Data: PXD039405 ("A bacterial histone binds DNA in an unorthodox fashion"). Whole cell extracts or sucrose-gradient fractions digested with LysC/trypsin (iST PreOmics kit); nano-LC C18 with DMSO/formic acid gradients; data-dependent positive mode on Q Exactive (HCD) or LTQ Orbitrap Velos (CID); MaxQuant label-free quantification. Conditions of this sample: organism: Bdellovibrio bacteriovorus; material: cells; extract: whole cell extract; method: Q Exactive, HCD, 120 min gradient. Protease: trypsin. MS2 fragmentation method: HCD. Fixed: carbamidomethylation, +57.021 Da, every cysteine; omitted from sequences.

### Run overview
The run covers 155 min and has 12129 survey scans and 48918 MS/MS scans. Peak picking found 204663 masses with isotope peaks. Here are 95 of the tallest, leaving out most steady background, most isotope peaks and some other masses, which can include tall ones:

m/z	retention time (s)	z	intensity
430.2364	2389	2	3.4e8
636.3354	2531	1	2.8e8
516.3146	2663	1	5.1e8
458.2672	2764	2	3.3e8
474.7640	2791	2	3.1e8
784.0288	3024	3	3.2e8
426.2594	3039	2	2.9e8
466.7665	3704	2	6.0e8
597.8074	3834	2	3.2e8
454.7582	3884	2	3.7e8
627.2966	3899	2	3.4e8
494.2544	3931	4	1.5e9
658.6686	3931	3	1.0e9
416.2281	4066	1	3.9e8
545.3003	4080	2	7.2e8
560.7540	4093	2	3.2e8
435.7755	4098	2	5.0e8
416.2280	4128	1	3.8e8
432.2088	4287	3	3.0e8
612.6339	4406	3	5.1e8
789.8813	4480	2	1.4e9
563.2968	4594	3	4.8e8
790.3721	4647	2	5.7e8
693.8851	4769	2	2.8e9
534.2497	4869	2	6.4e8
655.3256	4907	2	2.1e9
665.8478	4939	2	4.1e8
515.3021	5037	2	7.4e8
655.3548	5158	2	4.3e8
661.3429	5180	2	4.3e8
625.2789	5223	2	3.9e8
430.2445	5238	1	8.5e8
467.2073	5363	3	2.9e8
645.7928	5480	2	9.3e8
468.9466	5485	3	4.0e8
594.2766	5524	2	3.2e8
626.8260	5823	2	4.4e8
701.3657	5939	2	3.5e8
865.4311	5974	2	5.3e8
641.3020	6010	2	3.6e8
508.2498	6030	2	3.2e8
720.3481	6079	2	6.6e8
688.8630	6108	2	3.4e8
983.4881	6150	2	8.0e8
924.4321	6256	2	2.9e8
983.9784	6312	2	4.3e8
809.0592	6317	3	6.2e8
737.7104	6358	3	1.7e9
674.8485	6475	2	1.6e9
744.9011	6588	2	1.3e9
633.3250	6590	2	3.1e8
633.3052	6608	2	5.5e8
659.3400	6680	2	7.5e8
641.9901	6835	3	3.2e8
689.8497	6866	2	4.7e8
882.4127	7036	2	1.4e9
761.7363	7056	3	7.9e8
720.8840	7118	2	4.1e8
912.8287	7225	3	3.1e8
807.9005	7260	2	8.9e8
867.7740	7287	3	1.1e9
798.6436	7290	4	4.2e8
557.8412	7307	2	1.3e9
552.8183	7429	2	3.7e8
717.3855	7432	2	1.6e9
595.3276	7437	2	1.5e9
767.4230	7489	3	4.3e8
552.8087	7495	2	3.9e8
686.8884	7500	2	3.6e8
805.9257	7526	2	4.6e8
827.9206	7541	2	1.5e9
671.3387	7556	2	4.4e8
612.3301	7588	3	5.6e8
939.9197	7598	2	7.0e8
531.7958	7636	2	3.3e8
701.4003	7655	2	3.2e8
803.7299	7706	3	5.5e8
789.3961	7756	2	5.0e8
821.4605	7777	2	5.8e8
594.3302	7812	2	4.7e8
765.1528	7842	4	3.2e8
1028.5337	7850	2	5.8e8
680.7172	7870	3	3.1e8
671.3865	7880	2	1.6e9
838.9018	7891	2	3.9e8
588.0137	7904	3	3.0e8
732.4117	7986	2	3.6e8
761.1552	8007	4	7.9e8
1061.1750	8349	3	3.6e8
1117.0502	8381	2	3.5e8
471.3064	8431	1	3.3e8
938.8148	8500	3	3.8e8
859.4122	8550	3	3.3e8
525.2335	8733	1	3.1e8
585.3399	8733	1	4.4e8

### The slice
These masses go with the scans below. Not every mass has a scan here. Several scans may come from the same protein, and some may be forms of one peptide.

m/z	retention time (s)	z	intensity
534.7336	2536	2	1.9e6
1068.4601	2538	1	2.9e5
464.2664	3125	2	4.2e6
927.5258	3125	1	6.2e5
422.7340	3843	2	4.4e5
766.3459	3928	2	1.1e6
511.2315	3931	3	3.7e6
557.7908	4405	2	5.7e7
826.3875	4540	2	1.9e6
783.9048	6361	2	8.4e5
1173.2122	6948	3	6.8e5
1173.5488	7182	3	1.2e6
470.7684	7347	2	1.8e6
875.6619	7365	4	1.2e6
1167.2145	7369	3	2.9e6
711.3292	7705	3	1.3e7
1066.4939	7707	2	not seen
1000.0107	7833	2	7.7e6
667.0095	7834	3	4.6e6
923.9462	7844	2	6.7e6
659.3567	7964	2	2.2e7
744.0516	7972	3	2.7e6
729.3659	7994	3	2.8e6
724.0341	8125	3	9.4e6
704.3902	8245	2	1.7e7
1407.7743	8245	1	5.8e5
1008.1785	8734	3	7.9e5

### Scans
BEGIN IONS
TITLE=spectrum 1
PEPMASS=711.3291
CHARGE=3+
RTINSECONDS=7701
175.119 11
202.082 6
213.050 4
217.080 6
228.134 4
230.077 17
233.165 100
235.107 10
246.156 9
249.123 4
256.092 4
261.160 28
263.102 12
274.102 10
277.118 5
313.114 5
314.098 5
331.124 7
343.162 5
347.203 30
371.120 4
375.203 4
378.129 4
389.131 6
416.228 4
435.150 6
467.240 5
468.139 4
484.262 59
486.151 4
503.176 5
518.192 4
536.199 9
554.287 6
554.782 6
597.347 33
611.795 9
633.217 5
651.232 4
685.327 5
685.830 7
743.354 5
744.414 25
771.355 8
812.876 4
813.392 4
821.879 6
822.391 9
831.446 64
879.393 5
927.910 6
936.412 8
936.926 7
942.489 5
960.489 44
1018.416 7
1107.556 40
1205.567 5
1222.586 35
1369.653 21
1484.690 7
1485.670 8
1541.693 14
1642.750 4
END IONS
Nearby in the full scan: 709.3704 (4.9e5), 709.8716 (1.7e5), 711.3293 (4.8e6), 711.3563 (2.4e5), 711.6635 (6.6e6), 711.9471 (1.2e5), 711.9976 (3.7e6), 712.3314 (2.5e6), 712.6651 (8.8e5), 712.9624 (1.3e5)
Labelled peaks: {"y1": 175.119, "ND-CO internal": 202.082, "DT internal": 217.080, "LN internal": 228.134, "ND internal": 230.077, "a2": 233.165, "SF internal": 235.107, "y2": 246.156, "FE-CO internal": 249.123, "DTG-H2O internal": 256.092, "b2": 261.160, "DF internal": 263.102, "DTG internal": 274.102, "FE internal": 277.118, "NDT-H2O internal": 313.114, "NDT internal": 331.124, "LND internal": 343.162, "y3": 347.203, "b3": 375.203, "DFD internal": 378.129, "DTGD internal": 389.131, "y7(2+)": 416.228, "GDFD internal": 435.150, "y4-NH3": 467.240, "y4": 484.262, "y9(2+)": 554.287, "y5": 597.347, "y10(2+)": 611.795, "y11(2+)": 685.327, "y11(2+) iso1": 685.830, "y6": 744.414, "y13(2+)": 771.355, "y14-H2O(2+)": 812.876, "y14(2+)": 821.879, "y7": 831.446, "y15(2+)": 879.393, "y16(2+)": 936.412, "y8": 960.489, "y9": 1107.556, "y10-NH3": 1205.567, "y10": 1222.586, "y11": 1369.653, "y12": 1484.690, "y13": 1541.693, "y14": 1642.750}
Top hit: FLNDTGDFDFESFIHTAR
How sure: 0.99
Source protein: Vitamin B12-dependent ribonucleotide reductase (nrdJ, Q6MNP6)

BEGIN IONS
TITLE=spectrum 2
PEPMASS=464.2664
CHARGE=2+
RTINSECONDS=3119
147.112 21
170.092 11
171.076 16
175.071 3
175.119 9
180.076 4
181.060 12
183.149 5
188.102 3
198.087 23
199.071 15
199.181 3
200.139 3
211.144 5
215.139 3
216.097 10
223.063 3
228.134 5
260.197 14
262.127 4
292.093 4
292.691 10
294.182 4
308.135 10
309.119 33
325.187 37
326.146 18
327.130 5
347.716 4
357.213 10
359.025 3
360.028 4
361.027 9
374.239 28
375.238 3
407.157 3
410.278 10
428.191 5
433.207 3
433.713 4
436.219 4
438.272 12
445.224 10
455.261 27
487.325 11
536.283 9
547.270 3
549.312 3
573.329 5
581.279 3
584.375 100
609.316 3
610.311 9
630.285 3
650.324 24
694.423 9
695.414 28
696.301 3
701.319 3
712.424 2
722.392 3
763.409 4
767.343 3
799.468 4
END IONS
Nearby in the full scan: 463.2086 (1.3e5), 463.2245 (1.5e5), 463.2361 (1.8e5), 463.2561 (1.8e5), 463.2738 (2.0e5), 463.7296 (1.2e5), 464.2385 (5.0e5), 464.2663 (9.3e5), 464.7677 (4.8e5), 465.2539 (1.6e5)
Labelled peaks: {"y1": 147.112, "PL-CO internal": 183.149, "a2": 188.102, "b2-H2O": 198.087, "b2-NH3": 199.071, "LN-CO internal": 200.139, "PL internal": 211.144, "b2": 216.097, "LN internal": 228.134, "y2": 260.197, "y5(2+)": 292.691, "PLN internal": 325.187, "b3-H2O": 326.146, "b3-NH3": 327.130, "y3-NH3": 357.213, "y3": 374.239, "PLNL internal": 438.272, "parent-H2O(2+)": 455.261, "y4": 487.325, "b5-H2O": 536.283, "y5": 584.375, "b6-H2O": 650.324, "b7-H2O": 763.409, "y7": 799.468}
Top hit: QSQPLNLK
How sure: 0.99
Source protein: Vitamin B12-dependent ribonucleotide reductase (nrdJ, Q6MNP6)

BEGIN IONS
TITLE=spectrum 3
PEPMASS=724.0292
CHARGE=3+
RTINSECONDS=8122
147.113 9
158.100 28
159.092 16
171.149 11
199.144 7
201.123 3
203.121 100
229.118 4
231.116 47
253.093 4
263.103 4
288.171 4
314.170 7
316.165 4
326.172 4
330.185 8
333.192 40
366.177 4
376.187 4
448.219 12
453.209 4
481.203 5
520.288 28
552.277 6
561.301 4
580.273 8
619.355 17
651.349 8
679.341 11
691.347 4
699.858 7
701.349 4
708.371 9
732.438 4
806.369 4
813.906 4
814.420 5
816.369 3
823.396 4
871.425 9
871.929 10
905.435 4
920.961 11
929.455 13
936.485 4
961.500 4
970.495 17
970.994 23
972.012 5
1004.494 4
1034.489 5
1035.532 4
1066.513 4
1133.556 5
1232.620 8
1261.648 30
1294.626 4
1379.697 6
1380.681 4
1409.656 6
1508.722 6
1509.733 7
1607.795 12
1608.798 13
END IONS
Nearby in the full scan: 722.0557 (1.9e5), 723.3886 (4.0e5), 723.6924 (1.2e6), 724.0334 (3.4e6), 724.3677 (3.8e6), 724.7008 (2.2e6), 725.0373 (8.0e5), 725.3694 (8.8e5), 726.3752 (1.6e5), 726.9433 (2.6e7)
Labelled peaks: {"y1": 147.113, "imm. W": 159.092, "VV-CO internal": 171.149, "VV internal": 199.144, "DI-CO internal": 201.123, "a2": 203.121, "DI internal": 229.118, "b2": 231.116, "DH internal": 253.093, "DF internal": 263.103, "VVD internal": 314.170, "y2-NH3": 316.165, "PEV internal": 326.172, "b3": 330.185, "y2": 333.192, "IDH internal": 366.177, "LDF internal": 376.187, "y3": 448.219, "DIDH internal": 481.203, "y4": 561.301, "y5-NH3": 691.347, "y11(2+)": 699.858, "PEVLDF internal": 701.349, "y5": 708.371, "y6-NH3": 806.369, "y13(2+)": 813.906, "y6": 823.396, "y14(2+)": 871.425, "y14(2+) iso1": 871.929, "y15(2+)": 920.961, "y7": 936.485, "y16(2+)": 970.495, "y16(2+) iso1": 970.994, "y10": 1261.648, "y11-H2O": 1380.681, "y13-H2O": 1608.798}
Top hit: MVVVDIDHPEVLDFIDWK
How sure: 0.90
Source protein: Vitamin B12-dependent ribonucleotide reductase (nrdJ, Q6MNP6)

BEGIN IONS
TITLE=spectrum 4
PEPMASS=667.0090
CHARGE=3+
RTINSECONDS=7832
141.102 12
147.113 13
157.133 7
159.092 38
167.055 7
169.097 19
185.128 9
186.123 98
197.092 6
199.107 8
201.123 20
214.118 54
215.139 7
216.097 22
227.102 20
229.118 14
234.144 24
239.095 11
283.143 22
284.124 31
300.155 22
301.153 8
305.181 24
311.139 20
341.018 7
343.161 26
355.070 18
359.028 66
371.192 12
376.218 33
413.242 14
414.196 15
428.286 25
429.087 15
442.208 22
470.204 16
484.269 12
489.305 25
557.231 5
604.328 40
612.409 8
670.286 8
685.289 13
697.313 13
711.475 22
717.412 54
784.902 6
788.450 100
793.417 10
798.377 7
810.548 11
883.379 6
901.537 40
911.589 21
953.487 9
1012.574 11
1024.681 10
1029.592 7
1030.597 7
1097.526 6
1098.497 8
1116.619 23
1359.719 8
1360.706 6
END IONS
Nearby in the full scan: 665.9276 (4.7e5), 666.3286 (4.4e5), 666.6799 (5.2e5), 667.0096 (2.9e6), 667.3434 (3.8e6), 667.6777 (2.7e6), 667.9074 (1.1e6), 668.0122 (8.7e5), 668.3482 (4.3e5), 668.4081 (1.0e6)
Labelled peaks: {"AP-CO internal": 141.102, "y1": 147.113, "LA-CO internal": 157.133, "imm. W": 159.092, "AP internal": 169.097, "LA internal": 185.128, "a2": 186.123, "b2-NH3": 197.092, "PE-CO internal": 199.107, "VE-CO internal": 201.123, "b2": 214.118, "SQ internal": 216.097, "PE internal": 227.102, "VE internal": 229.118, "y2": 234.144, "PEG internal": 284.124, "VEA internal": 300.155, "y3": 305.181, "b3": 343.161, "DIAA internal": 371.192, "y4": 376.218, "b4": 414.196, "PEGW internal": 470.204, "y5": 489.305, "PEGWS internal": 557.231, "y6": 604.328, "PEGWSQ internal": 685.289, "b7": 697.313, "y7": 717.412, "y15-NH3(2+)": 784.902, "y8": 788.450, "y15(2+)": 793.417, "y9": 901.537, "y10-NH3": 1012.574, "y10": 1029.592, "y10 iso1": 1030.597, "y11": 1116.619, "y13": 1359.719}
Top hit: NVEAPEGWSQLAIDIAASK
How sure: 0.99
Source protein: Vitamin B12-dependent ribonucleotide reductase (nrdJ, Q6MNP6)
Apparently also in the isolation window: FYITVVALPLAK [z=2] - b2 311.139, y4 428.286, y6 612.409, y7 711.475, y8 810.548, y9 911.589, y10 1024.681

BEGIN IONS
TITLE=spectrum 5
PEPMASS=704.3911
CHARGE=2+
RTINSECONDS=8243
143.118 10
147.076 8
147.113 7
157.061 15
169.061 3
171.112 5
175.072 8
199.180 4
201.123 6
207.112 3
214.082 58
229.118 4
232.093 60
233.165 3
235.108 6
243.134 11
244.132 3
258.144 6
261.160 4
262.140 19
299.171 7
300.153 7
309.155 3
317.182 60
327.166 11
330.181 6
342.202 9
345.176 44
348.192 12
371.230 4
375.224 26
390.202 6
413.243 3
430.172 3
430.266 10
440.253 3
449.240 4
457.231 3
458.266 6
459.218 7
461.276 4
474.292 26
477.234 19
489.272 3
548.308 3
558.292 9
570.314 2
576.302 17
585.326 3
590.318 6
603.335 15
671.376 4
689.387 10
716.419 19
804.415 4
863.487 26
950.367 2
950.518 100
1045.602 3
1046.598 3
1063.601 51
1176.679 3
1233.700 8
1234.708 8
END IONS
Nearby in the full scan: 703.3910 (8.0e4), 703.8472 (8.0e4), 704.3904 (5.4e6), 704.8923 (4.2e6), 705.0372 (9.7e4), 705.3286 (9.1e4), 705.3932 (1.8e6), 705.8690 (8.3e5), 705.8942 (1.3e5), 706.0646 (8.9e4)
Labelled peaks: {"GL-CO internal": 143.118, "a2": 147.076, "y1": 147.113, "b2-H2O": 157.061, "GL internal": 171.112, "b2": 175.072, "IS internal": 201.123, "SF-CO internal": 207.112, "b3-H2O": 214.082, "EV internal": 229.118, "b3": 232.093, "FL-CO internal": 233.165, "SF internal": 235.108, "LE internal": 243.134, "y2-H2O": 244.132, "SGL internal": 258.144, "FL internal": 261.160, "y2": 262.140, "a4": 317.182, "b4-H2O": 327.166, "ISF-H2O internal": 330.181, "LEV internal": 342.202, "b4": 345.176, "ISF internal": 348.192, "SGLI internal": 371.230, "y3": 375.224, "FLE internal": 390.202, "b5-H2O": 440.253, "EVLD internal": 457.231, "LISF internal": 461.276, "y4": 474.292, "SFLE internal": 477.234, "FLEV internal": 489.272, "y5-H2O": 585.326, "y5": 603.335, "y6": 716.419, "y7": 863.487, "y8": 950.518, "y9-H2O": 1045.602, "y9-H2O iso1": 1046.598, "y9": 1063.601, "y10": 1176.679, "y11": 1233.700, "y11 iso1": 1234.708}
Top hit: SSGLISFLEVLDK
How sure: 0.99
Source protein: Vitamin B12-dependent ribonucleotide reductase (nrdJ, Q6MNP6)

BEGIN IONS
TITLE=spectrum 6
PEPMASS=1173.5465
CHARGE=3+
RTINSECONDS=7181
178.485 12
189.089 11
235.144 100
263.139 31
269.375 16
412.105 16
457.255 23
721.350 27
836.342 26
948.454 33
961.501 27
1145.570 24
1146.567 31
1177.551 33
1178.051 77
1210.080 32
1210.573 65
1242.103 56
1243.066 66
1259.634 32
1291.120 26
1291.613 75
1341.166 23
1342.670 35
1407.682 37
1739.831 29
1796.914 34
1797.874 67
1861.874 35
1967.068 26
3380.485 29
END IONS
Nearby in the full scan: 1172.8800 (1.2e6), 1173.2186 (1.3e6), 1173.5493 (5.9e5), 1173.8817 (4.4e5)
Labelled peaks: {"a2": 235.144, "b2": 263.139, "y4": 457.255, "b7": 836.342, "y9": 948.454, "y21(2+)": 1177.551, "y21(2+) iso1": 1178.051, "y11": 1210.573, "y24(2+)": 1291.120, "y12-H2O": 1291.613, "y13-CH4SO": 1342.670}
Top hit: YVEENNSVVGAPQMHPEDLPVFDTATAM[Oxidation]PGQR as its M+3 isotope
How sure: 0.55
Source protein: Vitamin B12-dependent ribonucleotide reductase (nrdJ, Q6MNP6), if the peptide is right

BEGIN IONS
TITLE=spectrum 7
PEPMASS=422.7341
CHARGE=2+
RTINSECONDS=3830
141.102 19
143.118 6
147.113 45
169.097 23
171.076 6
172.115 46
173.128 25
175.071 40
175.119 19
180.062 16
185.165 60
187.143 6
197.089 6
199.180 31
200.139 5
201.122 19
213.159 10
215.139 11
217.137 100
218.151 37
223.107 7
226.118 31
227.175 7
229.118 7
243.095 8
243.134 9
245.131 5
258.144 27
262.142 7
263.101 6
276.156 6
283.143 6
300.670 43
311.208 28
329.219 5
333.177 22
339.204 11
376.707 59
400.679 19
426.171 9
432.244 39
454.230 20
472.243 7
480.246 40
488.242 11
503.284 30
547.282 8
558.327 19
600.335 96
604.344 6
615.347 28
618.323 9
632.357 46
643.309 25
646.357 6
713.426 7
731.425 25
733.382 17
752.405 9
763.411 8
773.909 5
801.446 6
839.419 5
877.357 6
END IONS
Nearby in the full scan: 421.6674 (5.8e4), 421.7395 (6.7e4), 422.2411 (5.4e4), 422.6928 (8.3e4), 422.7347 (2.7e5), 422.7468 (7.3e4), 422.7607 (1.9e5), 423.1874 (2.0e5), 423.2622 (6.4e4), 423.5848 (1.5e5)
Labelled peaks: {"y1": 147.113, "a2": 217.137, "PAG internal": 226.118, "b2": 245.131, "y2": 262.142, "y6(2+)": 300.670, "LPAG internal": 339.204, "y4": 432.244, "PAGID internal": 454.230, "y5": 503.284, "y6": 600.335, "y7": 713.426}
Top hit: MLPAGIDK
How sure: 0.99
Source protein: Vitamin B12-dependent ribonucleotide reductase (nrdJ, Q6MNP6)

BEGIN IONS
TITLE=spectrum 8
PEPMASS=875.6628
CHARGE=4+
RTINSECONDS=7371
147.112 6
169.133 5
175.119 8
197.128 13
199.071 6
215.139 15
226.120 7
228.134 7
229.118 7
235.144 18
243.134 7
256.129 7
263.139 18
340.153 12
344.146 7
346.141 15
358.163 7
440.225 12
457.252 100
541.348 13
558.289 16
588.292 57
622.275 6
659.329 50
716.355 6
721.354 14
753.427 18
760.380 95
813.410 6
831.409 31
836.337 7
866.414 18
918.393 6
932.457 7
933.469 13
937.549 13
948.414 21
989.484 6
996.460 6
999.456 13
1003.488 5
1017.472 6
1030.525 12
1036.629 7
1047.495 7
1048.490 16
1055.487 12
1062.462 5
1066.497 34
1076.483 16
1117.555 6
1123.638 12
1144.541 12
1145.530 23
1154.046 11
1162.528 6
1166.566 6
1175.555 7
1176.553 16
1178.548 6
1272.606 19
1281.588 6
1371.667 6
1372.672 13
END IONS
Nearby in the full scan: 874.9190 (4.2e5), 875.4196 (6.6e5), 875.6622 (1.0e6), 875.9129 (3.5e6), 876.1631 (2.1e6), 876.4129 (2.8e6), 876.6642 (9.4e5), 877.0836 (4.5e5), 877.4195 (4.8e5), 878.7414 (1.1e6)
Labelled peaks: {"PV-CO internal": 169.133, "y1": 175.119, "PV internal": 197.128, "PQ internal": 226.120, "VGA internal": 228.134, "VE internal": 229.118, "a2": 235.144, "b2": 263.139, "VEE-H2O internal": 340.153, "VEE internal": 358.163, "y4-NH3": 440.225, "y4": 457.252, "y5": 588.292, "y6": 659.329, "y7": 760.380, "y8-H2O": 813.410, "y8": 831.409, "b7": 836.337, "b8-NH3": 918.393, "y9": 932.457, "b9-NH3": 1017.472, "y10": 1047.495, "y19-NH3(2+)": 1048.490, "b19(2+)": 1055.487, "b11-H2O": 1144.541, "b11-NH3": 1145.530, "b11": 1162.528, "y11-H2O": 1176.553, "y13-H2O": 1372.672}
Top hit: YVEENNSVVGAPQMHPEDLPVFDTATAMPGQR
How sure: 0.90
Source protein: Vitamin B12-dependent ribonucleotide reductase (nrdJ, Q6MNP6)

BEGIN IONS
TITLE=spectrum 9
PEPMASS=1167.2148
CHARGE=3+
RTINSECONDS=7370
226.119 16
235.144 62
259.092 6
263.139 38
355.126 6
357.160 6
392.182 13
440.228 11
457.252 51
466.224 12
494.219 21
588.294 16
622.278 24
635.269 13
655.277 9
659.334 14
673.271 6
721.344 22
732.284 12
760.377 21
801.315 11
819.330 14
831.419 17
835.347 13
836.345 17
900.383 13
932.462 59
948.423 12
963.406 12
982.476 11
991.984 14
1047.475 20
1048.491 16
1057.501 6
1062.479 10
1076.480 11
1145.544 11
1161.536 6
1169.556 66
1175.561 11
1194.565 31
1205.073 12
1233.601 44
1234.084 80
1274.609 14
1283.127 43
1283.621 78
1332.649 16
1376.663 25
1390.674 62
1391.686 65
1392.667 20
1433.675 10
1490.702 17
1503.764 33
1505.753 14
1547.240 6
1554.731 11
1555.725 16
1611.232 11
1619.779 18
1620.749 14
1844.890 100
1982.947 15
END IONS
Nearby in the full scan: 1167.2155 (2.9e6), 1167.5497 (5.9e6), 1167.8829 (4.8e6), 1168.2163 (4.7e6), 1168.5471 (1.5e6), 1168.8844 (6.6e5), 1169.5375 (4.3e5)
The same neutral mass as scan 8, in a different charge state and at about the same time. Shared peaks include that scan's b2, b7, y4, y5, y6, y7, y8 and y9.
Labelled peaks: {"PQ internal": 226.119, "a2": 235.144, "EE internal": 259.092, "b2": 263.139, "PQM internal": 357.160, "b3": 392.182, "y4-NH3": 440.228, "y4": 457.252, "PQMH internal": 494.219, "y5": 588.294, "b5": 635.269, "y6": 659.334, "b6-NH3": 732.284, "y7": 760.377, "b7-NH3": 819.330, "y8": 831.419, "b7": 836.345, "y9": 932.462, "y18-H2O(2+)": 982.476, "y19-NH3(2+)": 1048.491, "parent-NH3(3+)": 1161.536, "y21(2+)": 1169.556, "y11": 1194.565, "y22(2+)": 1205.073, "y23(2+)": 1233.601, "y24-NH3(2+)": 1274.609, "y24(2+)": 1283.127, "y24(2+) iso1": 1283.621, "y25(2+)": 1332.649, "y13": 1390.674, "y13 iso1": 1391.686, "y14": 1503.764, "y29(2+)": 1554.731, "y17": 1844.890}
Top hit: YVEENNSVVGAPQMHPEDLPVFDTATAMPGQR
How sure: 0.99
Source protein: Vitamin B12-dependent ribonucleotide reductase (nrdJ, Q6MNP6)

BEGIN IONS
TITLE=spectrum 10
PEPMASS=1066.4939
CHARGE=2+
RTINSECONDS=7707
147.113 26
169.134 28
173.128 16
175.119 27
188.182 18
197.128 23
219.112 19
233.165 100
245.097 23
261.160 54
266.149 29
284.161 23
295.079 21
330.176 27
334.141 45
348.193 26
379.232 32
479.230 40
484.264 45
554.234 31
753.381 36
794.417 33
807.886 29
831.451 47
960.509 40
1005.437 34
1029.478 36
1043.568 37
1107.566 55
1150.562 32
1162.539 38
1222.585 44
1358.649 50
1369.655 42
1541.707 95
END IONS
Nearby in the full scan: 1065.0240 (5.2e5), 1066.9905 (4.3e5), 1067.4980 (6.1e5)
The same neutral mass as scan 1, at another charge and at about the same time. Recurring here: that scan's b2, y1, y4, y7, y9, y10, y11 and y13.
Labelled peaks: {"y1": 175.119, "a2": 233.165, "b2": 261.160, "y3-NH3": 330.176, "SFI internal": 348.193, "y4": 484.264, "y7": 831.451, "y9": 1107.566, "y10": 1222.585, "y11": 1369.655, "y13": 1541.707}
Top hit: FLNDTGDFDFESFIHTAR
How sure: 0.90
Source protein: Vitamin B12-dependent ribonucleotide reductase (nrdJ, Q6MNP6)

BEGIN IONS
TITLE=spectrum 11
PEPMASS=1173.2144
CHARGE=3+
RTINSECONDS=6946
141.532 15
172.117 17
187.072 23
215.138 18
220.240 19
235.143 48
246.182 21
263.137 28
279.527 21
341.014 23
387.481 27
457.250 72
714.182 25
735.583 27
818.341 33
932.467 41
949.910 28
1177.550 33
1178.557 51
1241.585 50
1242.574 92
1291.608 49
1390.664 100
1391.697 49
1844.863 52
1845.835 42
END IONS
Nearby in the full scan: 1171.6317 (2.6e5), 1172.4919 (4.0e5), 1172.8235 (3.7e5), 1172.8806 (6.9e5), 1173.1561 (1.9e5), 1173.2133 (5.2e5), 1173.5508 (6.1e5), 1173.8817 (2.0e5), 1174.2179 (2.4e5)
Labelled peaks: {"a2": 235.143, "b2": 263.137, "y4": 457.250, "b7-H2O": 818.341, "y9": 932.467, "y21(2+)": 1177.550, "y23(2+)": 1241.585, "b12-NH3": 1242.574, "y13": 1390.664, "y17": 1844.863}
Top hit: YVEENNSVVGAPQM[Oxidation]HPEDLPVFDTATAMPGQR as its M+2 isotope
How sure: 0.55
Source protein: Vitamin B12-dependent ribonucleotide reductase (nrdJ, Q6MNP6), if the peptide is right

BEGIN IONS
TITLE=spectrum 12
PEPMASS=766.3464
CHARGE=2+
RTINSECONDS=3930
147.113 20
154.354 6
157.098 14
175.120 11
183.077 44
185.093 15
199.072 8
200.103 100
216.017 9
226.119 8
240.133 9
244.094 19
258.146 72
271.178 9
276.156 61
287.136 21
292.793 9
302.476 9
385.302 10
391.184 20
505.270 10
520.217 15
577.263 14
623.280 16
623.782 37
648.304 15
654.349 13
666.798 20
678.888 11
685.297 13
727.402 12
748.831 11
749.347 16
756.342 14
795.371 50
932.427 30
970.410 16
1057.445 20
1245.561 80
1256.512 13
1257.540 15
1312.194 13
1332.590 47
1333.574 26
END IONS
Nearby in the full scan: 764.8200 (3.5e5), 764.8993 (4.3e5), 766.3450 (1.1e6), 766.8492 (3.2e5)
Labelled peaks: {"y1": 147.113, "SP-CO internal": 157.098, "b2-NH3": 183.077, "SP internal": 185.093, "b2": 200.103, "y2-H2O": 258.146, "y2": 276.156, "b3": 287.136, "y3": 391.184, "FAWD internal": 520.217, "y4": 577.263, "y10(2+)": 623.280, "y5": 648.304, "y11(2+)": 666.798, "y6": 795.371, "y7": 932.427, "y10": 1245.561, "y11": 1332.590}
Top hit: AQSPSEHFAWDEK
How sure: 0.99
Source protein: Vitamin B12-dependent ribonucleotide reductase (nrdJ, Q6MNP6)

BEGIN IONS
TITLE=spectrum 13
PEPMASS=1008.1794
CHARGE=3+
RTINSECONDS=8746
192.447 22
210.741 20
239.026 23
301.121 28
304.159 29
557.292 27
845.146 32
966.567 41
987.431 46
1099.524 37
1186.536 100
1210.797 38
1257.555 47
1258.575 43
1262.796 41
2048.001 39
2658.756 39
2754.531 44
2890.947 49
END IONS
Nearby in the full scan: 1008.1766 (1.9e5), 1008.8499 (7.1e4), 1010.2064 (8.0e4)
Labelled peaks: {"y2": 304.159, "b10": 966.567, "y8": 1099.524, "y9": 1186.536, "y10": 1257.555}
Top hit: LVGGGEIQIVNQSVDAALASLQYFEDER as its M+1 isotope
How sure: 0.60
Source protein: Vitamin B12-dependent ribonucleotide reductase (nrdJ, Q6MNP6), if the peptide is right

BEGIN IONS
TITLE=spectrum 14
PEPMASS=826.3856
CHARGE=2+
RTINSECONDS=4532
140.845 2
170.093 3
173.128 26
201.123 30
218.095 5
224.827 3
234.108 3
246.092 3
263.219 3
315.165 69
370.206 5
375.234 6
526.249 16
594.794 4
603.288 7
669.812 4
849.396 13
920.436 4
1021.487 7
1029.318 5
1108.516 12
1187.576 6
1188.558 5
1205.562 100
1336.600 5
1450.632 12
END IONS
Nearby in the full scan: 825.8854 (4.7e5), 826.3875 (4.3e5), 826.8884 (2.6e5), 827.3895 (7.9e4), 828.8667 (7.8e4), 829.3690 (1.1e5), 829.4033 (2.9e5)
Labelled peaks: {"a2": 173.128, "b2": 201.123, "NM-CO internal": 218.095, "NM internal": 246.092, "b3": 315.165, "y3": 375.234, "y11(2+)": 603.288, "y7": 849.396, "y8": 920.436, "y9": 1021.487, "y10": 1108.516, "y11-NH3": 1188.558, "y11": 1205.562, "y12": 1336.600, "y13": 1450.632}
Top hit: TVNMPSTATEEDISR as its M+1 isotope
How sure: 0.99
Source protein: Vitamin B12-dependent ribonucleotide reductase (nrdJ, Q6MNP6)

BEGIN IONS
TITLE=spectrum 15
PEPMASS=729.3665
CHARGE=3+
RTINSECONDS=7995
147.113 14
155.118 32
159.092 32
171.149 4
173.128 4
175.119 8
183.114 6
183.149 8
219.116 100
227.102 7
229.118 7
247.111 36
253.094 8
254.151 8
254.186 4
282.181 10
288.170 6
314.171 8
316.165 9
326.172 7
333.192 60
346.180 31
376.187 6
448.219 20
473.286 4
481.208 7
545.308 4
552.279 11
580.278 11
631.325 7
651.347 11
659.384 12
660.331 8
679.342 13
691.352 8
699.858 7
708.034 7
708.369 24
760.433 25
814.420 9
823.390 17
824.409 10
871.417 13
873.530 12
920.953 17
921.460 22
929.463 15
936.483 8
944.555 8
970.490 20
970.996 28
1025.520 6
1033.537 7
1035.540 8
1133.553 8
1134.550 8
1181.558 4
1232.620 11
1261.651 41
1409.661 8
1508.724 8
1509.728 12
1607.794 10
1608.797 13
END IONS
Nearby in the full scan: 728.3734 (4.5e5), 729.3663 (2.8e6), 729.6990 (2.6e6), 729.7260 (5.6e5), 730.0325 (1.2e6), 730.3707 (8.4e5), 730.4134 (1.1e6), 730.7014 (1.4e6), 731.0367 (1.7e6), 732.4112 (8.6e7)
Against scan 3, the neutral mass is about 16.01 Da heavier. Shared peaks include that scan's y5, y6, y7, y10, y11(2+), y14(2+), y15(2+) and y16(2+).
Labelled peaks: {"y1": 147.113, "imm. W": 159.092, "b2-CH4SO": 183.114, "a2": 219.116, "PE internal": 227.102, "DI internal": 229.118, "b2": 247.111, "DH internal": 253.094, "b3-CH4SO": 282.181, "VVD internal": 314.171, "y2-NH3": 316.165, "PEV internal": 326.172, "y2": 333.192, "b3": 346.180, "LDF internal": 376.187, "y3": 448.219, "y10(2+)": 631.325, "y5-NH3": 691.352, "y11(2+)": 699.858, "parent-CH4SO(3+)": 708.034, "y5": 708.369, "y6": 823.390, "y14(2+)": 871.417, "y15(2+)": 920.953, "y15(2+) iso1": 921.460, "y7": 936.483, "y16(2+)": 970.490, "y16(2+) iso1": 970.996, "y8": 1035.540, "y10": 1261.651, "b14-H2O": 1607.794, "y13-H2O": 1608.797}
Top hit: M[Oxidation]VVVDIDHPEVLDFIDWK
How sure: 0.99
Source protein: Vitamin B12-dependent ribonucleotide reductase (nrdJ, Q6MNP6)

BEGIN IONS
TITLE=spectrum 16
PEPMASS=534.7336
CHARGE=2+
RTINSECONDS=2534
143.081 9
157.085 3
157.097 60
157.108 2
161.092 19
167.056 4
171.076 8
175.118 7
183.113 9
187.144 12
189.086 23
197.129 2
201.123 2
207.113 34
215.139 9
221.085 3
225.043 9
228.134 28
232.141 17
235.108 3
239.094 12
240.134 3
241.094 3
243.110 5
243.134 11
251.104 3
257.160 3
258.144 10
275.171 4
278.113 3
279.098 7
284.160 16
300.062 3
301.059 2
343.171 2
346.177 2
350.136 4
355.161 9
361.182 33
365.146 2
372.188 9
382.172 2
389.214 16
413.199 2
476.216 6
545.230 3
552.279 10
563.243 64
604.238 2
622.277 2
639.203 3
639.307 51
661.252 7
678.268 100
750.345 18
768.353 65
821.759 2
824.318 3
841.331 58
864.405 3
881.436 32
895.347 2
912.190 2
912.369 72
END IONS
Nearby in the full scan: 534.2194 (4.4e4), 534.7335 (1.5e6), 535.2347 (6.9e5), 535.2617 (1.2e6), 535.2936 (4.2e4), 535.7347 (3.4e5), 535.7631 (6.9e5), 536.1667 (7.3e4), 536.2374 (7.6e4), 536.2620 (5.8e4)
Labelled peaks: {"b2": 157.097, "y1-H2O": 157.108, "y1": 175.118, "AY-CO internal": 207.113, "b3": 228.134, "y2": 232.141, "AY internal": 235.108, "YD-CO internal": 251.104, "YD internal": 279.098, "y3-H2O": 343.171, "AYD internal": 350.136, "y3": 361.182, "y5-H2O": 545.230, "y5": 563.243, "y6": 678.268, "y7": 841.331, "y8-NH3": 895.347, "y8": 912.369}
Top hit: GVAYDSDEGR
How sure: 0.99
Source protein: Vitamin B12-dependent ribonucleotide reductase (nrdJ, Q6MNP6)
Apparently also in the isolation window: STIESYNQK [z=2] - b2 189.086, y2 275.171, y3 389.214, y4 552.279, y5 639.307, y6 768.353, y7 881.436

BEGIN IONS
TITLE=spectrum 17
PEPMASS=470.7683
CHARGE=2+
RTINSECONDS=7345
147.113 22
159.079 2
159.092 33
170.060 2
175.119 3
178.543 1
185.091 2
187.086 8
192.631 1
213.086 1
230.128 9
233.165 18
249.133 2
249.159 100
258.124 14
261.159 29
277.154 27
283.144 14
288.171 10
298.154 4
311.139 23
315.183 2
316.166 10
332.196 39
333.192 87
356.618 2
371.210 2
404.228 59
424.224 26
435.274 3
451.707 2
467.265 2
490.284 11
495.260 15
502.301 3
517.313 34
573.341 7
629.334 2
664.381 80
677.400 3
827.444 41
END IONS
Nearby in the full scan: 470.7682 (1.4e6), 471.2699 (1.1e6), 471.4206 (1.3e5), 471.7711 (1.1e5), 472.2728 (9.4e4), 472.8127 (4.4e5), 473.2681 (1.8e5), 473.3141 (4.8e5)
Labelled peaks: {"y1": 147.113, "imm. W": 159.092, "AW-CO internal": 230.128, "FL-CO internal": 233.165, "a2": 249.159, "AW internal": 258.124, "FL internal": 261.159, "b2": 277.154, "YF-CO internal": 283.144, "YF internal": 311.139, "y2-H2O": 315.183, "y2-NH3": 316.166, "FLA internal": 332.196, "y2": 333.192, "LAW internal": 371.210, "y3": 404.228, "b3": 424.224, "YFLA internal": 495.260, "y4": 517.313, "y5": 664.381, "y6": 827.444}
Top hit: IYFLAWK
How sure: 0.99
Source protein: Vitamin B12-dependent ribonucleotide reductase (nrdJ, Q6MNP6)

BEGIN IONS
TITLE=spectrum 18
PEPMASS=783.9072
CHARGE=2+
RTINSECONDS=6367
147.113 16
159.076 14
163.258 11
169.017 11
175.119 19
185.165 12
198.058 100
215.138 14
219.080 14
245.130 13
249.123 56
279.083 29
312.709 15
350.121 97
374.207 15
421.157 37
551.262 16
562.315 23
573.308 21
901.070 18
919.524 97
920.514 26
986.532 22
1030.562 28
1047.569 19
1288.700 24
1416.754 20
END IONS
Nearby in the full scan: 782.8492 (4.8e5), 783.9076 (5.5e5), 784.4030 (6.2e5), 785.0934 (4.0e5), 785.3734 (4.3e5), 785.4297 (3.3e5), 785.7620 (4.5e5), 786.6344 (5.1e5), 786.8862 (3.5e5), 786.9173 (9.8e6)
Labelled peaks: {"y1": 147.113, "PF internal": 245.130, "b2": 279.083, "b3": 350.121, "b4": 421.157, "y6": 562.315, "y9": 919.524, "y10-NH3": 1030.562}
Top hit: M[Oxidation]MAAVQPFISGAISK
How sure: 0.55
Alternatives: MM[Oxidation]AAVQPFISGAISK - 0.45
The site of the modification is ambiguous.
Source protein: Vitamin B12-dependent ribonucleotide reductase (nrdJ, Q6MNP6)

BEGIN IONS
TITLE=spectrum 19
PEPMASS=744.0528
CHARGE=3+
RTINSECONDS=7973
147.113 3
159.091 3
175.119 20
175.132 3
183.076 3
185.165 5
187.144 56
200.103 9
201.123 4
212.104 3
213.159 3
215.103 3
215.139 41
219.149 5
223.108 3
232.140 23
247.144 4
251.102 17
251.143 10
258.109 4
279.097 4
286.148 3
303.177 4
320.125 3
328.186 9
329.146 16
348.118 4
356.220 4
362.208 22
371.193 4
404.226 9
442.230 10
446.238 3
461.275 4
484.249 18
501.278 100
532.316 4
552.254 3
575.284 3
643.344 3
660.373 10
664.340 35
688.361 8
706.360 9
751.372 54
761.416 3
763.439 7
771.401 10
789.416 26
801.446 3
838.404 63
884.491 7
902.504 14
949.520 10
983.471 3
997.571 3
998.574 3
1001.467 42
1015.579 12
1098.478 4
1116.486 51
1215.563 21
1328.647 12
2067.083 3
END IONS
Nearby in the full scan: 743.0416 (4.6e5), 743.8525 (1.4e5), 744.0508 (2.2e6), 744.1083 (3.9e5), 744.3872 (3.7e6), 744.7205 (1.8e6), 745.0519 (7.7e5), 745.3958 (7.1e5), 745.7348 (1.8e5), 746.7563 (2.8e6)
Labelled peaks: {"y1": 175.119, "LV-CO internal": 185.165, "a2": 187.144, "AQ internal": 200.103, "LV internal": 213.159, "VD internal": 215.103, "b2": 215.139, "FV-CO internal": 219.149, "YS-CO internal": 223.108, "FV internal": 247.144, "YS internal": 251.102, "y4(2+)": 251.143, "QE internal": 258.109, "DY internal": 279.097, "y2-NH3": 286.148, "y2": 303.177, "LVD internal": 328.186, "AQE internal": 329.146, "EIL internal": 356.220, "b3": 362.208, "QEI internal": 371.193, "y3": 404.226, "AQEI internal": 442.230, "FVAQ internal": 446.238, "b4": 461.275, "y4-NH3": 484.249, "y4": 501.278, "b5": 532.316, "b6-NH3": 643.344, "b6": 660.373, "y5": 664.340, "y6": 751.372, "a7": 761.416, "b7-H2O": 771.401, "b7": 789.416, "y7": 838.404, "b8-H2O": 884.491, "b8": 902.504, "b9-H2O": 997.571, "b9-H2O iso1": 998.574, "y8": 1001.467, "b9": 1015.579, "y9-H2O": 1098.478, "y9": 1116.486, "y10": 1215.563, "y11": 1328.647}
Top hit: TLFVAQEILVDYSSYPTQR
How sure: 0.99
Source protein: Vitamin B12-dependent ribonucleotide reductase (nrdJ, Q6MNP6)

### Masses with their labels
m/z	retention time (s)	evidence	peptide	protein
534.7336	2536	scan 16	GVAYDSDEGR	nrdJ
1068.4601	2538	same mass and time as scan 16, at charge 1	GVAYDSDEGR	nrdJ
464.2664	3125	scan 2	QSQPLNLK	nrdJ
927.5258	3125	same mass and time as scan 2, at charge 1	QSQPLNLK	nrdJ
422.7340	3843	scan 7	MLPAGIDK	nrdJ
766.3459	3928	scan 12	AQSPSEHFAWDEK	nrdJ
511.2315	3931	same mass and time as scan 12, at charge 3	AQSPSEHFAWDEK	nrdJ
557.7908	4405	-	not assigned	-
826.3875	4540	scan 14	TVNMPSTATEEDISR as its M+1 isotope	nrdJ
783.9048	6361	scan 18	M[Oxidation]MAAVQPFISGAISK (site uncertain)	nrdJ
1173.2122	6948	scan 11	YVEENNSVVGAPQM[Oxidation]HPEDLPVFDTATAMPGQR as its M+2 isotope (uncertain)	nrdJ, if the peptide is right
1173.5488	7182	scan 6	YVEENNSVVGAPQMHPEDLPVFDTATAM[Oxidation]PGQR as its M+3 isotope (uncertain)	nrdJ, if the peptide is right
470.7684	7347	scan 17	IYFLAWK	nrdJ
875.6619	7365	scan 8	YVEENNSVVGAPQMHPEDLPVFDTATAMPGQR	nrdJ
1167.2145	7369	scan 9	YVEENNSVVGAPQMHPEDLPVFDTATAMPGQR	nrdJ
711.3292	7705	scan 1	FLNDTGDFDFESFIHTAR	nrdJ
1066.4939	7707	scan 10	FLNDTGDFDFESFIHTAR	nrdJ
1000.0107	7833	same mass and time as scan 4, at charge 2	NVEAPEGWSQLAIDIAASK	nrdJ
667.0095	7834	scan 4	NVEAPEGWSQLAIDIAASK	nrdJ
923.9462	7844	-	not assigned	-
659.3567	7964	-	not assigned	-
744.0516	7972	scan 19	TLFVAQEILVDYSSYPTQR	nrdJ
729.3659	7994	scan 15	M[Oxidation]VVVDIDHPEVLDFIDWK	nrdJ
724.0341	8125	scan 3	MVVVDIDHPEVLDFIDWK	nrdJ
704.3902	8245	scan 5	SSGLISFLEVLDK	nrdJ
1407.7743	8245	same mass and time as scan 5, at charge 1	SSGLISFLEVLDK	nrdJ
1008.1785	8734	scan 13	LVGGGEIQIVNQSVDAALASLQYFEDER as its M+1 isotope (uncertain)	nrdJ, if the peptide is right

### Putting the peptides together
- Scans 1, 2, 3, 4, 5, 7, 8, 9, 10, 12, 14, 15, 16, 17, 18 and 19: 13 peptides of Vitamin B12-dependent ribonucleotide reductase (nrdJ, Q6MNP6). These scans cover residues 45-63, 141-153, 221-233, 250-267, 399-435, 461-470, 526-533, 621-652, 662-698 and 713-720 of its 764 residues. Scans 6, 11 and 13 may belong here too.